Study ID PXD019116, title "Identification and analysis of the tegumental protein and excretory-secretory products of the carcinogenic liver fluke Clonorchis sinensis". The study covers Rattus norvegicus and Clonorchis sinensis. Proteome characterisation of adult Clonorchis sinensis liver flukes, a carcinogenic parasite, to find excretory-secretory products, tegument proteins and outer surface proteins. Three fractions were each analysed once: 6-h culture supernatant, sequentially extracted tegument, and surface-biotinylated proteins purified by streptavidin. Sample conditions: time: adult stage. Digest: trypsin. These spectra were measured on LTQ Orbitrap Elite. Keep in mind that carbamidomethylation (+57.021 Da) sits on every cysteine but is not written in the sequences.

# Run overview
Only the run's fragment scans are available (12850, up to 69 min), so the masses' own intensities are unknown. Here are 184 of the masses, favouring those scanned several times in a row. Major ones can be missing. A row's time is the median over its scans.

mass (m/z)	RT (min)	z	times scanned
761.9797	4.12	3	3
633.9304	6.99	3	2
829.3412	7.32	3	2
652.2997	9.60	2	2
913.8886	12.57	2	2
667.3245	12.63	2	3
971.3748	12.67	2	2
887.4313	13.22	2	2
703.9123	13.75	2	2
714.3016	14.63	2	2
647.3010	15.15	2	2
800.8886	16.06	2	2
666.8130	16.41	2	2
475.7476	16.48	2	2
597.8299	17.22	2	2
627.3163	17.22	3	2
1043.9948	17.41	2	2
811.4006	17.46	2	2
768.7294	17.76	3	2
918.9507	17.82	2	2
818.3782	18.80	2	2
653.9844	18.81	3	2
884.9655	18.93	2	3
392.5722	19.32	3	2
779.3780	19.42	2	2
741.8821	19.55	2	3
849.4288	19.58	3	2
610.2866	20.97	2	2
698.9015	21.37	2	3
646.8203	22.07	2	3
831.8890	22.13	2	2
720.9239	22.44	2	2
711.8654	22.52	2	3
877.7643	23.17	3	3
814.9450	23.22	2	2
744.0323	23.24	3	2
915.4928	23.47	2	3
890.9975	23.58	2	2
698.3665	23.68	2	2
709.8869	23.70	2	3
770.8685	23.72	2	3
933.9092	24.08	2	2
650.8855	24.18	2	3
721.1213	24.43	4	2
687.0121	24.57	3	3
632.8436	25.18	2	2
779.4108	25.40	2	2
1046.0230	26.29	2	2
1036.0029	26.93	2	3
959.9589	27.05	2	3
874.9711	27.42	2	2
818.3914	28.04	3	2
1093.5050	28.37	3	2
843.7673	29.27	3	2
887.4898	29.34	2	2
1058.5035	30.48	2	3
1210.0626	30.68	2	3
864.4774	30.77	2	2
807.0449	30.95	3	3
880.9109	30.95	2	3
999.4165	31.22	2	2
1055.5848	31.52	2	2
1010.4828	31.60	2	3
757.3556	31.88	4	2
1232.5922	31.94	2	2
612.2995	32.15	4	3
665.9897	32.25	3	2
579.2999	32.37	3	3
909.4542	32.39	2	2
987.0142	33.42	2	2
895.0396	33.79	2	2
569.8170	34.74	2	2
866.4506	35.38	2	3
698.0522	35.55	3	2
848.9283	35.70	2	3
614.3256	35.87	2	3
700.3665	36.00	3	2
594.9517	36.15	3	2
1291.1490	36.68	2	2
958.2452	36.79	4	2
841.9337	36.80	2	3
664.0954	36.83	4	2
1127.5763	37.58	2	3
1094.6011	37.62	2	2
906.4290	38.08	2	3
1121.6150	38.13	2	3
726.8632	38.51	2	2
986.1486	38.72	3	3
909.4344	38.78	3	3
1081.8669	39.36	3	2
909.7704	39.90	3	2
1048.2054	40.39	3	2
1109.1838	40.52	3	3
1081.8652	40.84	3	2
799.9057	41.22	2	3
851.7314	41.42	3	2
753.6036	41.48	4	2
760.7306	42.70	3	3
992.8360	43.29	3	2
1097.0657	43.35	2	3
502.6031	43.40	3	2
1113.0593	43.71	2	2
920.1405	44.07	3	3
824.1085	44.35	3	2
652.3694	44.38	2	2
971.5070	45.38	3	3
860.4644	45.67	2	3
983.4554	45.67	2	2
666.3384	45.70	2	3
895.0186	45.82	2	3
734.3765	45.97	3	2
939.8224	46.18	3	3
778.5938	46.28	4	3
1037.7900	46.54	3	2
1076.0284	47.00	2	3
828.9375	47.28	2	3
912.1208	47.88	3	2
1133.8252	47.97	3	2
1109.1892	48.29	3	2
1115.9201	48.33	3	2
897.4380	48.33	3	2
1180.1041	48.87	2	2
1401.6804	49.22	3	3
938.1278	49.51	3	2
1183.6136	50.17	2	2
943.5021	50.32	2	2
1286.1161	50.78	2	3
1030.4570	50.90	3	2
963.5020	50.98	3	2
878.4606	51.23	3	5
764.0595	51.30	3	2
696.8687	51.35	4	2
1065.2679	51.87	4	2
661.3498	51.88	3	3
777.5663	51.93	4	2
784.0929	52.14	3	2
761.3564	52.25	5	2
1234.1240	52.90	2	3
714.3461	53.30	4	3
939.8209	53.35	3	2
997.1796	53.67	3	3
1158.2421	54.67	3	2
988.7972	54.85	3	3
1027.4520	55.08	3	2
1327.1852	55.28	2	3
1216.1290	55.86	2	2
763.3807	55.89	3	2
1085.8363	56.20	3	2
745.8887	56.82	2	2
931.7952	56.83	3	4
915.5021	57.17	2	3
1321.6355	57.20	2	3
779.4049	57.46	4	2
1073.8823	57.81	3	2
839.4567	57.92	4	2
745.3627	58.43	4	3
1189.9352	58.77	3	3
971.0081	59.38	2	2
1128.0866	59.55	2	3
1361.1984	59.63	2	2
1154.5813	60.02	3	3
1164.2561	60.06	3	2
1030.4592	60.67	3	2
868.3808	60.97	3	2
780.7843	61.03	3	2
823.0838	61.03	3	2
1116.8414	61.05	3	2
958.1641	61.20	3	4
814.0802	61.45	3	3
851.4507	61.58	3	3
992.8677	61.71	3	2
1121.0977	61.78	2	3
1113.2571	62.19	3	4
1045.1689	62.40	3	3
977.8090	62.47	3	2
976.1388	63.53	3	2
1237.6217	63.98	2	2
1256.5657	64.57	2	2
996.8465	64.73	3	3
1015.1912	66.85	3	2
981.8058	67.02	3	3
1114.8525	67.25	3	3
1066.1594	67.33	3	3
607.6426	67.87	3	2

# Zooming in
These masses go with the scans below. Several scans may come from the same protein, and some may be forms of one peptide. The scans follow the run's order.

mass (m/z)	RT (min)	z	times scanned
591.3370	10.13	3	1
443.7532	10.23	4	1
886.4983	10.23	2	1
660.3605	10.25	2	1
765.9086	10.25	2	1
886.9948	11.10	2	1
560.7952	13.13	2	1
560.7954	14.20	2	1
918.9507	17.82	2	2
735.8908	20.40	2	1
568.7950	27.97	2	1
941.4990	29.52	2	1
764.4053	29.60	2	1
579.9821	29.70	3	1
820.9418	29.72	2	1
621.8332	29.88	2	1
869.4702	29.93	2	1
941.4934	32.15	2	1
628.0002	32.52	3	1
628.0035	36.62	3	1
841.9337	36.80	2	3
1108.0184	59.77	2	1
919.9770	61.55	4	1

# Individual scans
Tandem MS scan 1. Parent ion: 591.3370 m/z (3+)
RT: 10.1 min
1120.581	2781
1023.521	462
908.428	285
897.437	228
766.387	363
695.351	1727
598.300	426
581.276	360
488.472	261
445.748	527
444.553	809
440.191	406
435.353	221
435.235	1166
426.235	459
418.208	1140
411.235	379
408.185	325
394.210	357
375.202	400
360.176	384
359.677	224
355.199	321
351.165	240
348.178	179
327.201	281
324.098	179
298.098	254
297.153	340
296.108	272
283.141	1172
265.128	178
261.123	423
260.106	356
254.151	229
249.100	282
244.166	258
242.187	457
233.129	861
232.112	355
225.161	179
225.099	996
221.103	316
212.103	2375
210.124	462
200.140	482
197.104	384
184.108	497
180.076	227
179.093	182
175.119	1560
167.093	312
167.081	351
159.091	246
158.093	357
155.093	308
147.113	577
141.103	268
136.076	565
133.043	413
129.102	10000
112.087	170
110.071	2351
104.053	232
Labelled peaks: imm(R-17) at 112.087; imm(Y) at 136.076; y1-17 at 158.093; y1 at 175.119; b2-17 at 225.161; b2 at 242.187; b5-17^2 at 254.151; internal PNA at 283.141; y5^2 at 348.178; internal PSGL at 355.199; internal KPNA at 411.235; y3-17 at 418.208; internal PSGLA at 426.235; y3 at 435.235; y4-17 at 581.276; y4 at 598.300; y5 at 695.351; y6 at 766.387; y9 at 1023.521; y10 at 1120.581
What it could be:
#1 LKPNAKPSGLAPYPYR	very strong
From: Dye-decolorizing peroxidase YfeX (CSKR_106515, A0A419PJB7)

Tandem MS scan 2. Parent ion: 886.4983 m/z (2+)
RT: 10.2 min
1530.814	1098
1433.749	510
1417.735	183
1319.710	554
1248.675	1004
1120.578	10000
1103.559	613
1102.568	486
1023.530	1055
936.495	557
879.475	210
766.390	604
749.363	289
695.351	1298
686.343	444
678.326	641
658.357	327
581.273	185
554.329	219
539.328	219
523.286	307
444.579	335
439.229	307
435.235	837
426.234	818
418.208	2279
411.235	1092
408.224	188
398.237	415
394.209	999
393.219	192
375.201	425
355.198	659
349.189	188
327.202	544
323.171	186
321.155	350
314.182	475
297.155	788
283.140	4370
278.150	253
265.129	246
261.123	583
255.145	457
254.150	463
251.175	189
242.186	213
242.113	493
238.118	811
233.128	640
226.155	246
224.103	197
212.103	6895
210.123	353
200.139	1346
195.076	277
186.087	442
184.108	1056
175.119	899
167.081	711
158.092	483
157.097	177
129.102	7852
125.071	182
Same neutral mass as scan 1, in a different charge state and at about the same time. Recurring here: that scan's b2, y1, y3, y5, y6, y9 and y10.
Labelled peaks: y1-17 at 158.092; y1 at 175.119; internal PSG-18 at 224.103; internal PSG at 242.113; b2 at 242.186; internal PNA at 283.140; internal NAK at 314.182; y2-17 at 321.155; internal PSGL at 355.198; internal KPNA at 411.235; y3-17 at 418.208; internal PSGLA at 426.234; y3 at 435.235; internal PSGLAP at 523.286; b11^2 at 539.328; y4-17 at 581.273; y5-17 at 678.326; y5 at 695.351; y6-17 at 749.363; y6 at 766.390; y7 at 879.475; y8 at 936.495; y9 at 1023.530; y10-18 at 1102.568; y10-17 at 1103.559; y10 at 1120.578; y11 at 1248.675; y12 at 1319.710; y13 at 1433.749; y14 at 1530.814
What it could be:
#1 LKPNAKPSGLAPYPYR	very strong
From: Dye-decolorizing peroxidase YfeX (CSKR_106515, A0A419PJB7)

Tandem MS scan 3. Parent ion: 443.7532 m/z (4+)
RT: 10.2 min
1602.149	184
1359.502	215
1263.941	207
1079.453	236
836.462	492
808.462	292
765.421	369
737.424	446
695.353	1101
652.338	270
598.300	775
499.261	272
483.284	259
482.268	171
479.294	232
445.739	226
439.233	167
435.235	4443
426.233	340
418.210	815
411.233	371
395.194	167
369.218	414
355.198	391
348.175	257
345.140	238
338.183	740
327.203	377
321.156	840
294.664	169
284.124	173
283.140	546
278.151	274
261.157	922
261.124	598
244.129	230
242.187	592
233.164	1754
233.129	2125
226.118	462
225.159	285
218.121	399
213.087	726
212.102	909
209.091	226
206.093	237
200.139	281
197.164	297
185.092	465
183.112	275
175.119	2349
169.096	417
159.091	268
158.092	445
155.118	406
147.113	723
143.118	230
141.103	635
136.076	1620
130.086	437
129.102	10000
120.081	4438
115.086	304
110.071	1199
Same neutral mass as scan 2, at another charge and at about the same time. The peaks in common include that scan's b2, y1, y3 and y5.
Labelled peaks: imm(Y) at 136.076; y1-17 at 158.092; y1 at 175.119; y3^2 at 218.121; b2-17 at 225.159; b2 at 242.187; internal PNA at 283.140; y2-17 at 321.156; y2 at 338.183; y5^2 at 348.175; internal PSGL at 355.198; internal KPNA at 411.233; y3-17 at 418.210; internal PSGLA at 426.233; y3 at 435.235; y4 at 598.300; y5 at 695.353
What it could be:
#1 LKPNAKPSGLAPYPYR	strong
From: Dye-decolorizing peroxidase YfeX (CSKR_106515, A0A419PJB7)

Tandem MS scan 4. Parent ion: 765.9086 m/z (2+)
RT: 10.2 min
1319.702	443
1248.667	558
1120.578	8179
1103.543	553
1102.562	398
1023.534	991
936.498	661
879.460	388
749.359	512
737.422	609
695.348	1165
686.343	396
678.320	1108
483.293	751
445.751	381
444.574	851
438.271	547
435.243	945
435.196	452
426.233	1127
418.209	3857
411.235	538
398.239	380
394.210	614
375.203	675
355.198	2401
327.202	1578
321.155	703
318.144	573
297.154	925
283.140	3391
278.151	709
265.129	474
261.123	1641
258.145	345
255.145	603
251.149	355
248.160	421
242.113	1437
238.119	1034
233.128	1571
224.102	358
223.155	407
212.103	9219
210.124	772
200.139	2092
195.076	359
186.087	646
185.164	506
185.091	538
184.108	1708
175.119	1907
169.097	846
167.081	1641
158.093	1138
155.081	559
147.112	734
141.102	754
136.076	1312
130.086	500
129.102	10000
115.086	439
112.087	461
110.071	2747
Relative to scan 2, this peptide measures about 241.18 Da lighter. Shared peaks include that scan's y3, y5, y7, y8, y9, y10, y11 and y12.
Labelled peaks: imm(R-17) at 112.087; imm(Y) at 136.076; internal AP-28 at 141.102; y1-17 at 158.093; internal PS-18 at 167.081; internal AP at 169.097; y1 at 175.119; a2 at 184.108; internal PS at 185.091; internal NA at 186.087; b2-17 at 195.076; internal AK at 200.139; b2 at 212.103; internal PSG-18 at 224.102; internal PY-28 at 233.128; internal PSG at 242.113; a3 at 255.145; internal SGL at 258.145; internal PY at 261.123; b3-18 at 265.129; b3 at 283.140; y2-17 at 321.155; internal PSGL at 355.198; b4-17 at 394.210; b4 at 411.235; y3-17 at 418.209; internal PSGLA at 426.233; y3 at 435.243; y5-17 at 678.320; y5 at 695.348; y6-17 at 749.359; y7 at 879.460; y8 at 936.498; y9 at 1023.534; y10-18 at 1102.562; y10-17 at 1103.543; y10 at 1120.578; y11 at 1248.667; y12 at 1319.702
What it could be:
#1 PNAKPSGLAPYPYR	very strong
From: Dye-decolorizing peroxidase YfeX (CSKR_106515, A0A419PJB7)

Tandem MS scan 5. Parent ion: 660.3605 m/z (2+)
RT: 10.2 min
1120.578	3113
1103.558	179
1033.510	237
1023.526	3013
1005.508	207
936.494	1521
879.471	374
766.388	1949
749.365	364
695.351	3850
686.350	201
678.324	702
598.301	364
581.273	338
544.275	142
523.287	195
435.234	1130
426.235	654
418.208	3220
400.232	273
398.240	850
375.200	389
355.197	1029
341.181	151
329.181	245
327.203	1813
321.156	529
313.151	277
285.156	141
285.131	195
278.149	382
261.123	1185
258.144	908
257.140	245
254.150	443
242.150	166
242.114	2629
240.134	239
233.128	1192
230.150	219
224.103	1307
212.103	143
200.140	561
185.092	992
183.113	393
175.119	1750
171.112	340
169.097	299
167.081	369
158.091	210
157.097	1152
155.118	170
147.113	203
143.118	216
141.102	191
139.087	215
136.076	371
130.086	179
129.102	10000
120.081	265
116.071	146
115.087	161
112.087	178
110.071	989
Compared with scan 4, this peptide measures about 211.10 Da lighter. The peaks in common include scan 4's y1, y3, y5, y7, y8, y9 and y10. Shifted by that mass: that scan's b4 to 200.140 (b2 here).
Labelled peaks: imm(R-17) at 112.087; imm(Y) at 136.076; internal AP-28 at 141.102; internal GL-28 at 143.118; internal PS-28 at 157.097; y1-17 at 158.091; internal PS-18 at 167.081; internal AP at 169.097; internal GL at 171.112; y1 at 175.119; b2-17 at 183.113; internal PS at 185.092; b2 at 200.140; internal PSG-18 at 224.103; internal PY-28 at 233.128; internal SGL-18 at 240.134; internal PSG at 242.114; internal GLA at 242.150; internal SGL at 258.144; internal PY at 261.123; y2-17 at 321.156; internal SGLA at 329.181; internal PSGL at 355.197; y3-17 at 418.208; internal PSGLA at 426.235; y3 at 435.234; internal PSGLAP at 523.287; y4-17 at 581.273; y4 at 598.301; y5-17 at 678.324; y5 at 695.351; y6-17 at 749.365; y6 at 766.388; y7 at 879.471; y8 at 936.494; y9-18 at 1005.508; y9 at 1023.526; y10-17 at 1103.558; y10 at 1120.578
What it could be:
#1 AKPSGLAPYPYR	very strong
From: Dye-decolorizing peroxidase YfeX (CSKR_106515, A0A419PJB7)

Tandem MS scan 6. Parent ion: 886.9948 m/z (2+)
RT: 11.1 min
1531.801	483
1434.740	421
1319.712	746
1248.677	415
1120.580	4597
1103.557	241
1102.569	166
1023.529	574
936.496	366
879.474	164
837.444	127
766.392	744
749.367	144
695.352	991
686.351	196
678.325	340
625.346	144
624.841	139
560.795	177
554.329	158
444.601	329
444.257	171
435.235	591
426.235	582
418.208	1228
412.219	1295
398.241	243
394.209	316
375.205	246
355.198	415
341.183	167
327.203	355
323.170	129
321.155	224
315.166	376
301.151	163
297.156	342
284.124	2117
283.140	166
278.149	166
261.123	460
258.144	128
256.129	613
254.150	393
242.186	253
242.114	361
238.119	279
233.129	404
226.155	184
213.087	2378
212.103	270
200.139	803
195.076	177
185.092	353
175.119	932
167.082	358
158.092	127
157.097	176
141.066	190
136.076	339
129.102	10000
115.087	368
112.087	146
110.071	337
Relative to scan 1, this peptide measures about 0.99 Da heavier. The peaks in common include that scan's b2, y1, y3, y5, y6, y9 and y10.
Labelled peaks: imm(R-17) at 112.087; imm(Y) at 136.076; y1-17 at 158.092; y1 at 175.119; internal PSG at 242.114; b2 at 242.186; internal SGL at 258.144; internal PN(+0.98)A at 284.124; internal N(+0.98)AK at 315.166; y2-17 at 321.155; internal KPN(+0.98) at 341.183; internal PSGL at 355.198; internal KPN(+0.98)A at 412.219; y3-17 at 418.208; internal PSGLA at 426.235; y3 at 435.235; y10^2 at 560.795; y11^2 at 624.841; y11^2+i at 625.346; y5-17 at 678.325; y5 at 695.352; y6-17 at 749.367; y6 at 766.392; y7 at 879.474; y8 at 936.496; y9 at 1023.529; y10-18 at 1102.569; y10-17 at 1103.557; y10 at 1120.580; y11 at 1248.677; y12 at 1319.712; y13 at 1434.740; y14 at 1531.801
What it could be:
#1 LKPN(+0.98)AKPSGLAPYPYR	very strong
From: Dye-decolorizing peroxidase YfeX (CSKR_106515, A0A419PJB7)

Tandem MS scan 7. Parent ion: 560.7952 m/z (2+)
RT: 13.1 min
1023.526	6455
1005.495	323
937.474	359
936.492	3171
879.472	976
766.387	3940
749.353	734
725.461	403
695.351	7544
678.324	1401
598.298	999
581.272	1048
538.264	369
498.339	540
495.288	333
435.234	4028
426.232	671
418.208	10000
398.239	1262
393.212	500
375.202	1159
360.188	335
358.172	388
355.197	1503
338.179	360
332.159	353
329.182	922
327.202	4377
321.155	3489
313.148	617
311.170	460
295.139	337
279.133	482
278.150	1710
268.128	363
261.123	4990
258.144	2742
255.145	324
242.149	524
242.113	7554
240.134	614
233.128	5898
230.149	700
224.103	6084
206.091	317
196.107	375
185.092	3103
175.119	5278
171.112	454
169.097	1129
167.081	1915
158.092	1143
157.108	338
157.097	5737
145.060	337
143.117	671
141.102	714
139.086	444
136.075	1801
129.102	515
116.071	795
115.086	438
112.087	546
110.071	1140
Relative to scan 5, this peptide measures about 199.13 Da lighter. The peaks in common include that scan's y1, y3, y4, y5, y6, y7, y8 and y9.
Labelled peaks: imm(R-17) at 112.087; imm(Y) at 136.075; internal AP-28 at 141.102; internal GL-28 at 143.117; internal SG at 145.060; a2 at 157.097; y1-18 at 157.108; y1-17 at 158.092; b2-18 at 167.081; internal AP at 169.097; internal GL at 171.112; y1 at 175.119; b2 at 185.092; b3-18 at 224.103; internal PY-28 at 233.128; internal SGL-18 at 240.134; b3 at 242.113; internal GLA at 242.149; internal SGL at 258.144; internal PY at 261.123; y2-17 at 321.155; a4 at 327.202; internal SGLA at 329.182; internal APY at 332.159; y2 at 338.179; b4 at 355.197; a5 at 398.239; y3-17 at 418.208; b5 at 426.232; y3 at 435.234; y4-17 at 581.272; y4 at 598.298; y5-17 at 678.324; y5 at 695.351; y6-17 at 749.353; y6 at 766.387; y7 at 879.472; y8 at 936.492; y9 at 1023.526
What it could be:
#1 PSGLAPYPYR	very strong
From: Dye-decolorizing peroxidase YfeX (CSKR_106515, A0A419PJB7)

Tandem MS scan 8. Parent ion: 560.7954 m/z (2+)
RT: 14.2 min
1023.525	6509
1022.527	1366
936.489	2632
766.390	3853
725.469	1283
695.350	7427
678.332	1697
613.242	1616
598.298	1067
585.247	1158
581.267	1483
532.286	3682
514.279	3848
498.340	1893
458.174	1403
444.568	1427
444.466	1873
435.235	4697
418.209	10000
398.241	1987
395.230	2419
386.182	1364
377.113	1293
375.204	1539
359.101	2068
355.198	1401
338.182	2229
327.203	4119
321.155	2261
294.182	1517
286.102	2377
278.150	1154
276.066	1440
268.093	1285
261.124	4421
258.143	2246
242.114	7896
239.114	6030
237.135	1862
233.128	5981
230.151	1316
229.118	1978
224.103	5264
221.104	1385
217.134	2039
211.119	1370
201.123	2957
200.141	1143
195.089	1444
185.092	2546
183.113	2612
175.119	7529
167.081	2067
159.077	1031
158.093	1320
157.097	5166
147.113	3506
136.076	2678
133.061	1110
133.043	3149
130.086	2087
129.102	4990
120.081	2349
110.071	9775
The same precursor as scan 7. Shared peaks include that scan's y1, y2, y3, y4, y5, y6, y8 and y9.
Labelled peaks: imm(Y) at 136.076; a2 at 157.097; y1-17 at 158.093; b2-18 at 167.081; y1 at 175.119; b2 at 185.092; b3-18 at 224.103; internal PY-28 at 233.128; b3 at 242.114; internal SGL at 258.143; internal PY at 261.124; y2-17 at 321.155; a4 at 327.203; y2 at 338.182; b4 at 355.198; y3-17 at 418.209; y3 at 435.235; y4-17 at 581.267; y4 at 598.298; y5 at 695.350; y6 at 766.390; y8 at 936.489; y9 at 1023.525
What it could be:
#1 PSGLAPYPYR	very strong
From: Dye-decolorizing peroxidase YfeX (CSKR_106515, A0A419PJB7)

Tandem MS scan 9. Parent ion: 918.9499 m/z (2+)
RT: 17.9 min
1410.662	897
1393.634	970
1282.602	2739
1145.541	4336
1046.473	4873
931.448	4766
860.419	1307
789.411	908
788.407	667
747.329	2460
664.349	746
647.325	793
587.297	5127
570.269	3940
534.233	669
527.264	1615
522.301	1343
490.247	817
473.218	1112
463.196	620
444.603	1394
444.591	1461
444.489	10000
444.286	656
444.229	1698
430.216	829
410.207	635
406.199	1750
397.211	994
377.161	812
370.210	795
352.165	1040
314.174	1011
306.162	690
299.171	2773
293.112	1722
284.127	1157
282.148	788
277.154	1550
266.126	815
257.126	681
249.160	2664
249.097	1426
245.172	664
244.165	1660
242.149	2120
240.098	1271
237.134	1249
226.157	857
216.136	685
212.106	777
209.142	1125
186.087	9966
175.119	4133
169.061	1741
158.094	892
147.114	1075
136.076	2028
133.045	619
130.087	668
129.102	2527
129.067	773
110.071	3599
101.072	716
Labelled peaks: imm(Q) at 101.072; imm(H) at 110.071; imm(C(cam)) at 133.045; a2 at 158.094; b2-17 at 169.061; y1 at 175.119; b2 at 186.087; internal HV at 237.134; internal QL at 242.149; internal QQ at 257.126; internal QH at 266.126; b3-17 at 282.148; b3 at 299.171; y2 at 306.162; internal QLQ at 370.210; b4-17 at 410.207; y4-17 at 473.218; y4 at 490.247; y5-17 at 570.269; y5 at 587.297; y6 at 747.329; y7 at 860.419; y8 at 931.448; y9 at 1046.473; y10 at 1145.541; y11 at 1282.602; y12-17 at 1393.634; y12 at 1410.662
What it could be:
#1 GQLQQHVDAICPPSMR	very strong
From: Dye-decolorizing peroxidase YfeX (CSKR_106515, A0A419PJB7)

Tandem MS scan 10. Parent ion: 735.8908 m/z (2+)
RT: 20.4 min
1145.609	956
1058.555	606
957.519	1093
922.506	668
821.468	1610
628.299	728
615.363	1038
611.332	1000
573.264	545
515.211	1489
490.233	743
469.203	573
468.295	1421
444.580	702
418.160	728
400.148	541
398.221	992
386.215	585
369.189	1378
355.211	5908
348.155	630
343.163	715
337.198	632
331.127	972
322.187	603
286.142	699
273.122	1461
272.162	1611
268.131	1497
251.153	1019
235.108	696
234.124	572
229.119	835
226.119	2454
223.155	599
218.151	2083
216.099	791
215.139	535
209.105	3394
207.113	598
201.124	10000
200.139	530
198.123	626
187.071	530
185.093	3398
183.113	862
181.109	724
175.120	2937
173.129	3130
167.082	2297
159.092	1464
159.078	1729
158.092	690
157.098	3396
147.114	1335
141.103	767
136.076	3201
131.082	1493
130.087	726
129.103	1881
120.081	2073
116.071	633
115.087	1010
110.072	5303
Labelled peaks: imm(H) at 110.072; imm(F) at 120.081; y1-18 at 129.103; y1-17 at 130.087; y1 at 147.114; y2-18 at 200.139; a2 at 201.124; internal TGG at 216.099; y2 at 218.151; b2 at 229.119; internal PST-18 at 268.131; internal PST at 286.142; internal IHA at 322.187; internal TGGD at 331.127; y3-18 at 337.198; internal PSTG at 343.163; y3 at 355.211; internal FIH at 398.221; y4 at 468.295; internal PSTGGD at 515.211; y5 at 615.363; b7 at 628.299; y9 at 957.519; y11 at 1145.609
What it could be:
#1 DLPSTGGDIFIHAK	very strong
From: Dye-decolorizing peroxidase YfeX (CSKR_106515, A0A419PJB7)

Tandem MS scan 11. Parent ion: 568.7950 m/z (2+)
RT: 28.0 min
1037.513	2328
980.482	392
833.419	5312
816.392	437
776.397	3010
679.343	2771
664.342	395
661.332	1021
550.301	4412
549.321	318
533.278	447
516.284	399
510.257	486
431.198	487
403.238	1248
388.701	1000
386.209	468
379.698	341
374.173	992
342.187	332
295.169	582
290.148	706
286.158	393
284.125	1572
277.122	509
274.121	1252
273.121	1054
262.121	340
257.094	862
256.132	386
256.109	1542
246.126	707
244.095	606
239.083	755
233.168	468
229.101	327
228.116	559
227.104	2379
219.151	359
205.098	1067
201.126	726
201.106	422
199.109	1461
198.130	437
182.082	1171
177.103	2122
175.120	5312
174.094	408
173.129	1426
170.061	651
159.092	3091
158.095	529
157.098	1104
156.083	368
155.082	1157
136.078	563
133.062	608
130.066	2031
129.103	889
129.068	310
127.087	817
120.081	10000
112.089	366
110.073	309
Labelled peaks: imm(R-17) at 112.089; imm(F) at 120.081; internal GP-28 at 127.087; a2 at 129.103; internal GP at 155.082; b2 at 157.098; y1-17 at 158.095; y1 at 175.120; internal GF-28 at 177.103; internal PE-28 at 199.109; internal GF at 205.098; internal PE at 227.104; internal GFG at 262.121; y2-17 at 273.121; internal EF at 277.122; internal GPE at 284.125; b3-18 at 286.158; y2 at 290.148; internal PEF at 374.173; y6-18^2 at 379.698; y3-17 at 386.209; y6^2 at 388.701; internal FGPE at 431.198; y9-18^2 at 510.257; y4-17 at 533.278; y4 at 550.301; y5-18 at 661.332; y5 at 679.343; y6 at 776.397; y7-17 at 816.392; y7 at 833.419; y8 at 980.482; y9 at 1037.513
What it could be:
#1 VGFGPEFLDR	very strong
From: Dye-decolorizing peroxidase YfeX (CSKR_106515, A0A419PJB7)

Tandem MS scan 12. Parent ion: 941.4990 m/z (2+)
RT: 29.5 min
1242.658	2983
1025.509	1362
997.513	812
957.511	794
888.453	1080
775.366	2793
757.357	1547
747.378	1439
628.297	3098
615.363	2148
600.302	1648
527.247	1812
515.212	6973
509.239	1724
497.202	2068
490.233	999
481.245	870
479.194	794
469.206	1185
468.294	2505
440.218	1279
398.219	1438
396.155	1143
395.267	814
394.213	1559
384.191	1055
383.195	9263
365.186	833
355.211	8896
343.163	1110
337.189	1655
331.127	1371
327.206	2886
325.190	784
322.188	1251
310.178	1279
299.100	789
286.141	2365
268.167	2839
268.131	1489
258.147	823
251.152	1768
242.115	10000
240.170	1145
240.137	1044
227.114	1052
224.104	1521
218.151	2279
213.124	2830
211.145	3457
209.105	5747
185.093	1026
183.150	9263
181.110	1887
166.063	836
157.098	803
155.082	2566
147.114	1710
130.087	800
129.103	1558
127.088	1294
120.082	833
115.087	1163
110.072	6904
Against scan 10, the neutral mass is about 411.22 Da heavier. Recurring here: that scan's y1, y2, y3, y4, y5 and y9.
Labelled peaks: imm(H) at 110.072; imm(F) at 120.082; y1-18 at 129.103; y1-17 at 130.087; y1 at 147.114; y2 at 218.151; b3-18 at 224.104; b3 at 242.115; internal GPL at 268.167; internal LGD at 286.141; internal IHA at 322.188; internal GPLG at 325.190; internal TGGD at 331.127; b4-18 at 337.189; internal PSTG at 343.163; y3 at 355.211; internal PLGD at 383.195; b5-18 at 394.213; internal FIH at 398.219; y4 at 468.294; b6-18 at 509.239; internal PSTGGD at 515.212; b6 at 527.247; y5 at 615.363; y9 at 957.511; y12 at 1242.658
What it could be:
#1 SGPLGDLPSTGGDIFIHAK	very strong
From: Dye-decolorizing peroxidase YfeX (CSKR_106515, A0A419PJB7)

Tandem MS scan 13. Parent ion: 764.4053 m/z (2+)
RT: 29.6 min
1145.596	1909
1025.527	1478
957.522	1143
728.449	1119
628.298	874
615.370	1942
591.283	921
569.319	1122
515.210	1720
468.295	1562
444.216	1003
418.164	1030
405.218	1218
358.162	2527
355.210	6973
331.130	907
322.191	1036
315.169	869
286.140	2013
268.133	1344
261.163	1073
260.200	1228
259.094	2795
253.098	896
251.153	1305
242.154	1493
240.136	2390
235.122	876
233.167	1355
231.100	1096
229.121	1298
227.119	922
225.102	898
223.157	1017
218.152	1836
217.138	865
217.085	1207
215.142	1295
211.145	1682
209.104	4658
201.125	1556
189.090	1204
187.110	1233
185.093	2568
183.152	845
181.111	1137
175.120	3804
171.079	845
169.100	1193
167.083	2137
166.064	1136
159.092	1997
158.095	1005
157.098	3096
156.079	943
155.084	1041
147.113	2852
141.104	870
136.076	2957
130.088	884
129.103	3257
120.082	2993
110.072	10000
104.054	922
Compared with scan 10, the neutral mass is about 57.03 Da heavier. Shared peaks include scan 10's y1, y2, y3, y4, y5, y9 and y11. Moved by the same mass: that scan's b2 to 286.140 (b3 here).
Labelled peaks: imm(H) at 110.072; imm(F) at 120.082; y1-18 at 129.103; y1-17 at 130.088; y1 at 147.113; y2-17 at 201.125; y2 at 218.152; b3-18 at 268.133; b3 at 286.140; internal IHA at 322.191; y3 at 355.210; y4 at 468.295; internal PSTGGD at 515.210; y5 at 615.370; b7 at 628.298; y6 at 728.449; y9 at 957.522; y11 at 1145.596
What it could be:
#1 GDLPSTGGDIFIHAK	very strong
From: Dye-decolorizing peroxidase YfeX (CSKR_106515, A0A419PJB7)

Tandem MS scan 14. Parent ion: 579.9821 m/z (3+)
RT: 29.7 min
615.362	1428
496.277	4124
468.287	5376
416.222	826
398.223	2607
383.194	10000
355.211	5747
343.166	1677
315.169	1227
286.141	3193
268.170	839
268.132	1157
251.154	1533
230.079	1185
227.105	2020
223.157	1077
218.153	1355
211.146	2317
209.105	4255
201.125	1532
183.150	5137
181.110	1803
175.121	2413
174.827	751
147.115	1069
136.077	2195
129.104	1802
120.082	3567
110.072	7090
Compared with scan 12, this peptide measures about 144.06 Da lighter. The peaks in common include that scan's y1, y2, y3, y4 and y5. Moved by the same mass: scan 12's b6 to 383.194 (b4 here).
Labelled peaks: imm(H) at 110.072; imm(F) at 120.082; y1-18 at 129.104; y1 at 147.115; internal HA-28 at 181.110; a2 at 183.150; y2-17 at 201.125; internal HA at 209.105; b2 at 211.146; y2 at 218.153; internal IH-28 at 223.157; internal GGD at 230.079; internal IH at 251.154; b3 at 268.170; internal LGD at 286.141; internal PSTG at 343.166; y3 at 355.211; b4 at 383.194; internal FIH at 398.223; y4 at 468.287; b5 at 496.277; y5 at 615.362
What it could be:
#1 PLGDLPSTGGDIFIHAK	very strong
From: Dye-decolorizing peroxidase YfeX (CSKR_106515, A0A419PJB7)

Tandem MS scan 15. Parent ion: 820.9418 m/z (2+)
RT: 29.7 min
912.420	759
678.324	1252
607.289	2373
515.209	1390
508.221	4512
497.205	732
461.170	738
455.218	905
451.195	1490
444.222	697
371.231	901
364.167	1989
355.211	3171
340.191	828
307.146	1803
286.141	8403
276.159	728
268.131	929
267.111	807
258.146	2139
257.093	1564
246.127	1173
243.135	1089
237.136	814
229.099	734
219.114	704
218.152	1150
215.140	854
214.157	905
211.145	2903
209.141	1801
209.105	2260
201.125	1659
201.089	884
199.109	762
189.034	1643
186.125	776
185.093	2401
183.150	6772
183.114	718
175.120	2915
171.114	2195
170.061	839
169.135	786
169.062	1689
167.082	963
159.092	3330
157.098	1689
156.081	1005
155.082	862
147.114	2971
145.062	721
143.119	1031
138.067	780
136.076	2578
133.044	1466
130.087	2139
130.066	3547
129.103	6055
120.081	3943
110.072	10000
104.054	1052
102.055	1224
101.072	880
Labelled peaks: imm(H) at 110.072; imm(F) at 120.081; y1-18 at 129.103; y1-17 at 130.087; a2 at 143.119; y1 at 147.114; b2 at 171.114; y2-17 at 201.125; y2 at 218.152; a3 at 258.146; b3-18 at 268.131; b3 at 286.141; y3 at 355.211; internal PSTGGD at 515.209
What it could be:
#1 LGDLPSTGGDIFIHAK	very weak
From: Dye-decolorizing peroxidase YfeX (CSKR_106515, A0A419PJB7), if the peptide is right

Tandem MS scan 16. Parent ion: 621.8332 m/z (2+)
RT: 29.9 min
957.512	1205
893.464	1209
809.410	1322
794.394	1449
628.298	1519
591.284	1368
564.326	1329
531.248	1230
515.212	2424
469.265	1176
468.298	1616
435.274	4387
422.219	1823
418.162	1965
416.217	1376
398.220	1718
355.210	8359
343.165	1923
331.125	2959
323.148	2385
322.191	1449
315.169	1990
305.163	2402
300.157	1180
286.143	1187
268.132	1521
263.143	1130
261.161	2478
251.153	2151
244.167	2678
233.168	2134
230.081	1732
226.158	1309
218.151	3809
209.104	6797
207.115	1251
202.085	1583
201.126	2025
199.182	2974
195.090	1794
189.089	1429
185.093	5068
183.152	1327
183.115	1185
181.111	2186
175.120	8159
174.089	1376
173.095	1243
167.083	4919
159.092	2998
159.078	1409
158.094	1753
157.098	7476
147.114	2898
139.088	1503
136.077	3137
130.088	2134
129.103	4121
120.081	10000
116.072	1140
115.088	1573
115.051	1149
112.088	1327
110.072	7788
Relative to scan 10, this peptide measures about 228.12 Da lighter. The peaks in common include that scan's y1, y2, y3, y4 and y9.
Labelled peaks: imm(H) at 110.072; internal GG at 115.051; imm(F) at 120.081; y1-18 at 129.103; y1-17 at 130.088; y1 at 147.114; a2 at 157.098; internal TG at 159.078; b2-18 at 167.083; internal HA-28 at 181.111; b2 at 185.093; internal ST at 189.089; y2-17 at 201.126; internal HA at 209.104; y2 at 218.151; internal GGD at 230.081; internal IF-28 at 233.168; internal IH at 251.153; internal IF at 261.161; b3-18 at 268.132; b3 at 286.143; a4 at 315.169; internal IHA at 322.191; internal TGGD at 331.125; b4 at 343.165; y3 at 355.210; internal FIH at 398.220; y4 at 468.298; b6 at 515.212; b7 at 628.298; y9 at 957.512
What it could be:
#1 PSTGGDIFIHAK	very strong
From: Dye-decolorizing peroxidase YfeX (CSKR_106515, A0A419PJB7)

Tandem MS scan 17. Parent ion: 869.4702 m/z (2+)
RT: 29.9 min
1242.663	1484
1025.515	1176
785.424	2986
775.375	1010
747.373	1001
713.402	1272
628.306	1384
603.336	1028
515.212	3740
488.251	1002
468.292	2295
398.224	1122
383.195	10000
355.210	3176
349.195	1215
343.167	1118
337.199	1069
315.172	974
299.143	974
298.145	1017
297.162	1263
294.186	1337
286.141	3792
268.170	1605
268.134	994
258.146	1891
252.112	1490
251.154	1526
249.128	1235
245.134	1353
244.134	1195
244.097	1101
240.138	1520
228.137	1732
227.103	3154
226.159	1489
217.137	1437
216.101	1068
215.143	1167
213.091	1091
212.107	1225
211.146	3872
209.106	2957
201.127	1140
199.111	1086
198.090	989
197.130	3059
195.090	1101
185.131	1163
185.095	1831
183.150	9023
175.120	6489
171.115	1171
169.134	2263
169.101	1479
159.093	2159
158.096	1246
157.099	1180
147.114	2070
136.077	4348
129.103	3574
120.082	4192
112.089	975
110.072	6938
The same neutral mass as scan 14, in a different charge state and at about the same time. Recurring here: that scan's b2, b3, b4, y1, y3 and y4.
Labelled peaks: imm(H) at 110.072; imm(F) at 120.082; y1-18 at 129.103; y1 at 147.114; a2 at 183.150; internal TGG-18 at 198.090; y2-17 at 201.127; b2 at 211.146; internal TGG at 216.101; b3 at 268.170; internal LGD at 286.141; y3-18 at 337.199; y3 at 355.210; b4 at 383.195; internal FIH at 398.224; y4 at 468.292; internal PSTGGD at 515.212; y12 at 1242.663
What it could be:
#1 PLGDLPSTGGDIFIHAK	moderate
From: Dye-decolorizing peroxidase YfeX (CSKR_106515, A0A419PJB7), if the peptide is right

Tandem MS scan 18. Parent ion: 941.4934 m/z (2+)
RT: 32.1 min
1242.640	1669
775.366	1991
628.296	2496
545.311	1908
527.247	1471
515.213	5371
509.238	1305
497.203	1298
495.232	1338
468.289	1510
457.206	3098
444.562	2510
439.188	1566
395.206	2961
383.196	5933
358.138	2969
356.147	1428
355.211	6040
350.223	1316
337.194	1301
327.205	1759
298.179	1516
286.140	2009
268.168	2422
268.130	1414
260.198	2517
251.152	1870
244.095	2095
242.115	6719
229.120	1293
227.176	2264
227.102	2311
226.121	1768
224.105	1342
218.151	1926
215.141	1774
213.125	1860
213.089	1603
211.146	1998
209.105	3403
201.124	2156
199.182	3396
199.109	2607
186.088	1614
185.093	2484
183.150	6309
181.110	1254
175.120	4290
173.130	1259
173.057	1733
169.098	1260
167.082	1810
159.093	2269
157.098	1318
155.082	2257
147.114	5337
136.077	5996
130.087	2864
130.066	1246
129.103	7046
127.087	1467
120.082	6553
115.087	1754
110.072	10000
Same precursor as scan 12, but 3 min later. The peaks in common include scan 12's b3, b6, y1, y2 and y3.
Labelled peaks: imm(H) at 110.072; imm(F) at 120.082; y1-18 at 129.103; y1-17 at 130.087; y1 at 147.114; y2-17 at 201.124; y2 at 218.151; b3-18 at 224.105; b3 at 242.115; internal GPL at 268.168; internal LGD at 286.140; internal LPS at 298.179; b4-18 at 337.194; y3 at 355.211; internal PLGD at 383.196; b6-18 at 509.238; internal PSTGGD at 515.213; b6 at 527.247
What it could be:
#1 SGPLGDLPSTGGDIFIHAK	strong
From: Dye-decolorizing peroxidase YfeX (CSKR_106515, A0A419PJB7)

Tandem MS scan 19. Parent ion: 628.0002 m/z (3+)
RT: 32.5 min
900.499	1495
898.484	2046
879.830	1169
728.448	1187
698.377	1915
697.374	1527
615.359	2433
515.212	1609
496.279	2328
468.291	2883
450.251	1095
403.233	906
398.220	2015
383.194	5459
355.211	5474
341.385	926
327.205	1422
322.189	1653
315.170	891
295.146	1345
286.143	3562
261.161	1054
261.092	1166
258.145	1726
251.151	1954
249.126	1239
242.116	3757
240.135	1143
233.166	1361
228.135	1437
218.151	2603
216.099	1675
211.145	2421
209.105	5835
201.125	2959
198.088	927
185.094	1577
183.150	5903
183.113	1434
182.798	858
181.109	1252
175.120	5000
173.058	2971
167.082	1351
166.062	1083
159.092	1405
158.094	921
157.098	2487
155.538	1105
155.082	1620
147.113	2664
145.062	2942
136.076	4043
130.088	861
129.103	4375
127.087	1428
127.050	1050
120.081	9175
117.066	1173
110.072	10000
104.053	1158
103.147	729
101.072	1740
The same neutral mass as scan 12, at another charge, but 3 min later. Shared peaks include that scan's b3, y1, y2, y3, y4 and y5.
Labelled peaks: imm(H) at 110.072; a2 at 117.066; imm(F) at 120.081; b2-18 at 127.050; y1-18 at 129.103; y1-17 at 130.088; b2 at 145.062; y1 at 147.113; internal TGG-18 at 198.088; y2-17 at 201.125; internal TGG at 216.099; y2 at 218.151; b3 at 242.116; internal LGD at 286.143; internal IHA at 322.189; y3 at 355.211; internal PLGD at 383.194; internal FIH at 398.220; y4 at 468.291; internal PLGDL at 496.279; internal PSTGGD at 515.212; y5 at 615.359; y6 at 728.448; y8 at 900.499
What it could be:
#1 SGPLGDLPSTGGDIFIHAK	very strong
From: Dye-decolorizing peroxidase YfeX (CSKR_106515, A0A419PJB7)

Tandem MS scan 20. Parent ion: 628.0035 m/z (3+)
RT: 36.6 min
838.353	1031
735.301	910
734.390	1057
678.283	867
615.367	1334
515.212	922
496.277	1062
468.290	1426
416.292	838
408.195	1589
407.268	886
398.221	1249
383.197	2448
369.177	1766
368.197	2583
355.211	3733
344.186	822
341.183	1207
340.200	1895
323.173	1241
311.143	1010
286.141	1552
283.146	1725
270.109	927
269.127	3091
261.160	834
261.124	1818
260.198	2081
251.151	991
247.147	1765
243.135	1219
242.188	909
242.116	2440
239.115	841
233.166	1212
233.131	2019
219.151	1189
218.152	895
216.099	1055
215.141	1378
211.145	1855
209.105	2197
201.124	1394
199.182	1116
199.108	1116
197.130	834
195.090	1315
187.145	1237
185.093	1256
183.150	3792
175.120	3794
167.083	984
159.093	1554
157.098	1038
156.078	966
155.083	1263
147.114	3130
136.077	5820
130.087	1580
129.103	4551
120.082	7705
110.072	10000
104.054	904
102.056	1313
The same neutral mass as scan 12, in a different charge state, but 7 min later. Recurring here: that scan's b3, y1, y2, y3 and y5.
Labelled peaks: imm(H) at 110.072; imm(F) at 120.082; y1-18 at 129.103; y1-17 at 130.087; y1 at 147.114; y2-17 at 201.124; internal TGG at 216.099; y2 at 218.152; b3 at 242.116; internal LGD at 286.141; y3 at 355.211; internal PLGD at 383.197; internal FIH at 398.221; internal PLGDL at 496.277; internal PSTGGD at 515.212; y5 at 615.367
What it could be:
#1 SGPLGDLPSTGGDIFIHAK	strong
From: Dye-decolorizing peroxidase YfeX (CSKR_106515, A0A419PJB7)

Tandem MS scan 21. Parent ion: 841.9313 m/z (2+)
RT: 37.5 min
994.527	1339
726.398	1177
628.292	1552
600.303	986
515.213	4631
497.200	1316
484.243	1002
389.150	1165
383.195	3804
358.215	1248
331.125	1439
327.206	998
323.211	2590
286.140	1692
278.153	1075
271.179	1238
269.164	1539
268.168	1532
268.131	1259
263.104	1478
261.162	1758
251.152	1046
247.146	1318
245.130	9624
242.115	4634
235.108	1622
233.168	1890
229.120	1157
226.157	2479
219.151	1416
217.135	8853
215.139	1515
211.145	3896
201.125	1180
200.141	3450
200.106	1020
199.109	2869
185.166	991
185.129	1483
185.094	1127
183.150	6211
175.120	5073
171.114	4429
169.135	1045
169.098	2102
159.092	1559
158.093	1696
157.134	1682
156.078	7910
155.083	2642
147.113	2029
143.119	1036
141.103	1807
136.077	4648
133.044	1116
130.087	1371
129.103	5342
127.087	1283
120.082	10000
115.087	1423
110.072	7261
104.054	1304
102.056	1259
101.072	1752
Labelled peaks: none
What it could be: no confident match

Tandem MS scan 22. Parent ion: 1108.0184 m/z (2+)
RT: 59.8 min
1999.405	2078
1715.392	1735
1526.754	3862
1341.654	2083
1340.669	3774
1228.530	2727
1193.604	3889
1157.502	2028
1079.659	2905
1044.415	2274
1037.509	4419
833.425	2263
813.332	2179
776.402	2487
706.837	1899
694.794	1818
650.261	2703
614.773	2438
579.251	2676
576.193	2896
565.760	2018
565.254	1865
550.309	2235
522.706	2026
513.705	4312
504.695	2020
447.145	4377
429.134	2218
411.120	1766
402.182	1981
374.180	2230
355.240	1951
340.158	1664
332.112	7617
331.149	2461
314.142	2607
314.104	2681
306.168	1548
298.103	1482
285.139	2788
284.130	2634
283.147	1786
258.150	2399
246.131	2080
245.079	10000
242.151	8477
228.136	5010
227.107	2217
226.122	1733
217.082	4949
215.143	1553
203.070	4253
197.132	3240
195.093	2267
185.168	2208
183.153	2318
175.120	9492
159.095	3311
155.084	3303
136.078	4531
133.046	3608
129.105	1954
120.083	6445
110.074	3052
Relative to scan 11, this peptide measures about 1078.45 Da heavier. The peaks in common include that scan's y1, y4, y6, y7 and y9.
Labelled peaks: imm(F) at 120.083; imm(W) at 159.095; y1 at 175.120; a2 at 217.082; b2 at 245.079; b3-18 at 314.104; b3 at 332.112; b4-18 at 429.134; b4 at 447.145; y4 at 550.309; b5 at 576.193; y6 at 776.402; y7 at 833.425; y9 at 1037.509; y11 at 1193.604; y12 at 1340.669; y13 at 1526.754
What it could be:
#1 DESDEIWFGVGFGPEFLDR	very strong
From: Dye-decolorizing peroxidase YfeX (CSKR_106515, A0A419PJB7)

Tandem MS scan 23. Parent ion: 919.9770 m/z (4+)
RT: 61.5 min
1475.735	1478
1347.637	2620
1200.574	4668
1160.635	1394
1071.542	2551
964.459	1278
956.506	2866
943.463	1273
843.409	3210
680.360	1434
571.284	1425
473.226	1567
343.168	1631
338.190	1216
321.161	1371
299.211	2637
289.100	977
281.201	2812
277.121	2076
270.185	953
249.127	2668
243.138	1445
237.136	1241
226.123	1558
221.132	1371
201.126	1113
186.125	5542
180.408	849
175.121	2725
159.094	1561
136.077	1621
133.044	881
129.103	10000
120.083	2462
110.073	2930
Labelled peaks: imm(H) at 110.073; imm(F) at 120.083; imm(C(cam)) at 133.044; imm(Y) at 136.077; imm(W) at 159.094; y1 at 175.121; b2 at 186.125; internal SI at 201.126; internal VH at 237.136; internal FE-28 at 249.127; internal FE at 277.121; b3-18 at 281.201; internal CQ at 289.100; b3 at 299.211; y2-17 at 321.161; y2 at 338.190; y5 at 680.360; y6 at 843.409; y24^3 at 943.463; y7 at 956.506; y8 at 1071.542; b10 at 1160.635; y9 at 1200.574; y10 at 1347.637; y11 at 1475.735
What it could be:
#1 GKLFELCQAIVHSFPTGSIDKFEDIYGWVYR selected as M+1	strong
From: Dye-decolorizing peroxidase YfeX (CSKR_106515, A0A419PJB7)

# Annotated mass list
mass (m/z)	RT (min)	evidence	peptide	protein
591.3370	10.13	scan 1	LKPNAKPSGLAPYPYR	Dye-decolorizing peroxidase YfeX (A0A419PJB7)
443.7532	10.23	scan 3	LKPNAKPSGLAPYPYR	Dye-decolorizing peroxidase YfeX (A0A419PJB7)
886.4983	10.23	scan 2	LKPNAKPSGLAPYPYR	Dye-decolorizing peroxidase YfeX (A0A419PJB7)
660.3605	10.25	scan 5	AKPSGLAPYPYR	Dye-decolorizing peroxidase YfeX (A0A419PJB7)
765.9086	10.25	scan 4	PNAKPSGLAPYPYR	Dye-decolorizing peroxidase YfeX (A0A419PJB7)
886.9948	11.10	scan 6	LKPN(+0.98)AKPSGLAPYPYR	Dye-decolorizing peroxidase YfeX (A0A419PJB7)
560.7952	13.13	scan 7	PSGLAPYPYR	Dye-decolorizing peroxidase YfeX (A0A419PJB7)
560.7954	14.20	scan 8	PSGLAPYPYR	Dye-decolorizing peroxidase YfeX (A0A419PJB7)
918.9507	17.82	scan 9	GQLQQHVDAICPPSMR	Dye-decolorizing peroxidase YfeX (A0A419PJB7)
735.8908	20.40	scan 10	DLPSTGGDIFIHAK	Dye-decolorizing peroxidase YfeX (A0A419PJB7)
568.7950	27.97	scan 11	VGFGPEFLDR	Dye-decolorizing peroxidase YfeX (A0A419PJB7)
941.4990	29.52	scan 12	SGPLGDLPSTGGDIFIHAK	Dye-decolorizing peroxidase YfeX (A0A419PJB7)
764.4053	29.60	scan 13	GDLPSTGGDIFIHAK	Dye-decolorizing peroxidase YfeX (A0A419PJB7)
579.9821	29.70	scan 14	PLGDLPSTGGDIFIHAK	Dye-decolorizing peroxidase YfeX (A0A419PJB7)
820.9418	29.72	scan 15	LGDLPSTGGDIFIHAK (only a guess)	Dye-decolorizing peroxidase YfeX (A0A419PJB7), if the peptide is right
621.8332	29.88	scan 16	PSTGGDIFIHAK	Dye-decolorizing peroxidase YfeX (A0A419PJB7)
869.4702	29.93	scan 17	PLGDLPSTGGDIFIHAK (uncertain)	Dye-decolorizing peroxidase YfeX (A0A419PJB7), if the peptide is right
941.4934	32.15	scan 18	SGPLGDLPSTGGDIFIHAK	Dye-decolorizing peroxidase YfeX (A0A419PJB7)
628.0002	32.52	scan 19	SGPLGDLPSTGGDIFIHAK	Dye-decolorizing peroxidase YfeX (A0A419PJB7)
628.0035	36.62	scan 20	SGPLGDLPSTGGDIFIHAK	Dye-decolorizing peroxidase YfeX (A0A419PJB7)
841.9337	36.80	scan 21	unknown	-
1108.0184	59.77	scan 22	DESDEIWFGVGFGPEFLDR	Dye-decolorizing peroxidase YfeX (A0A419PJB7)
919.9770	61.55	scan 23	GKLFELCQAIVHSFPTGSIDKFEDIYGWVYR selected as M+1	Dye-decolorizing peroxidase YfeX (A0A419PJB7)

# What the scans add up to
- Scans 1, 2, 3, 4, 5, 6, 7, 8, 9, 10, 11, 12, 13, 14, 16, 18, 19, 20, 22 and 23: 13 peptides of Dye-decolorizing peroxidase YfeX (CSKR_106515, A0A419PJB7). These scans cover residues 220-270, 273-291 and 296-326 of its 504 residues. Scans 15 and 17 may belong here too.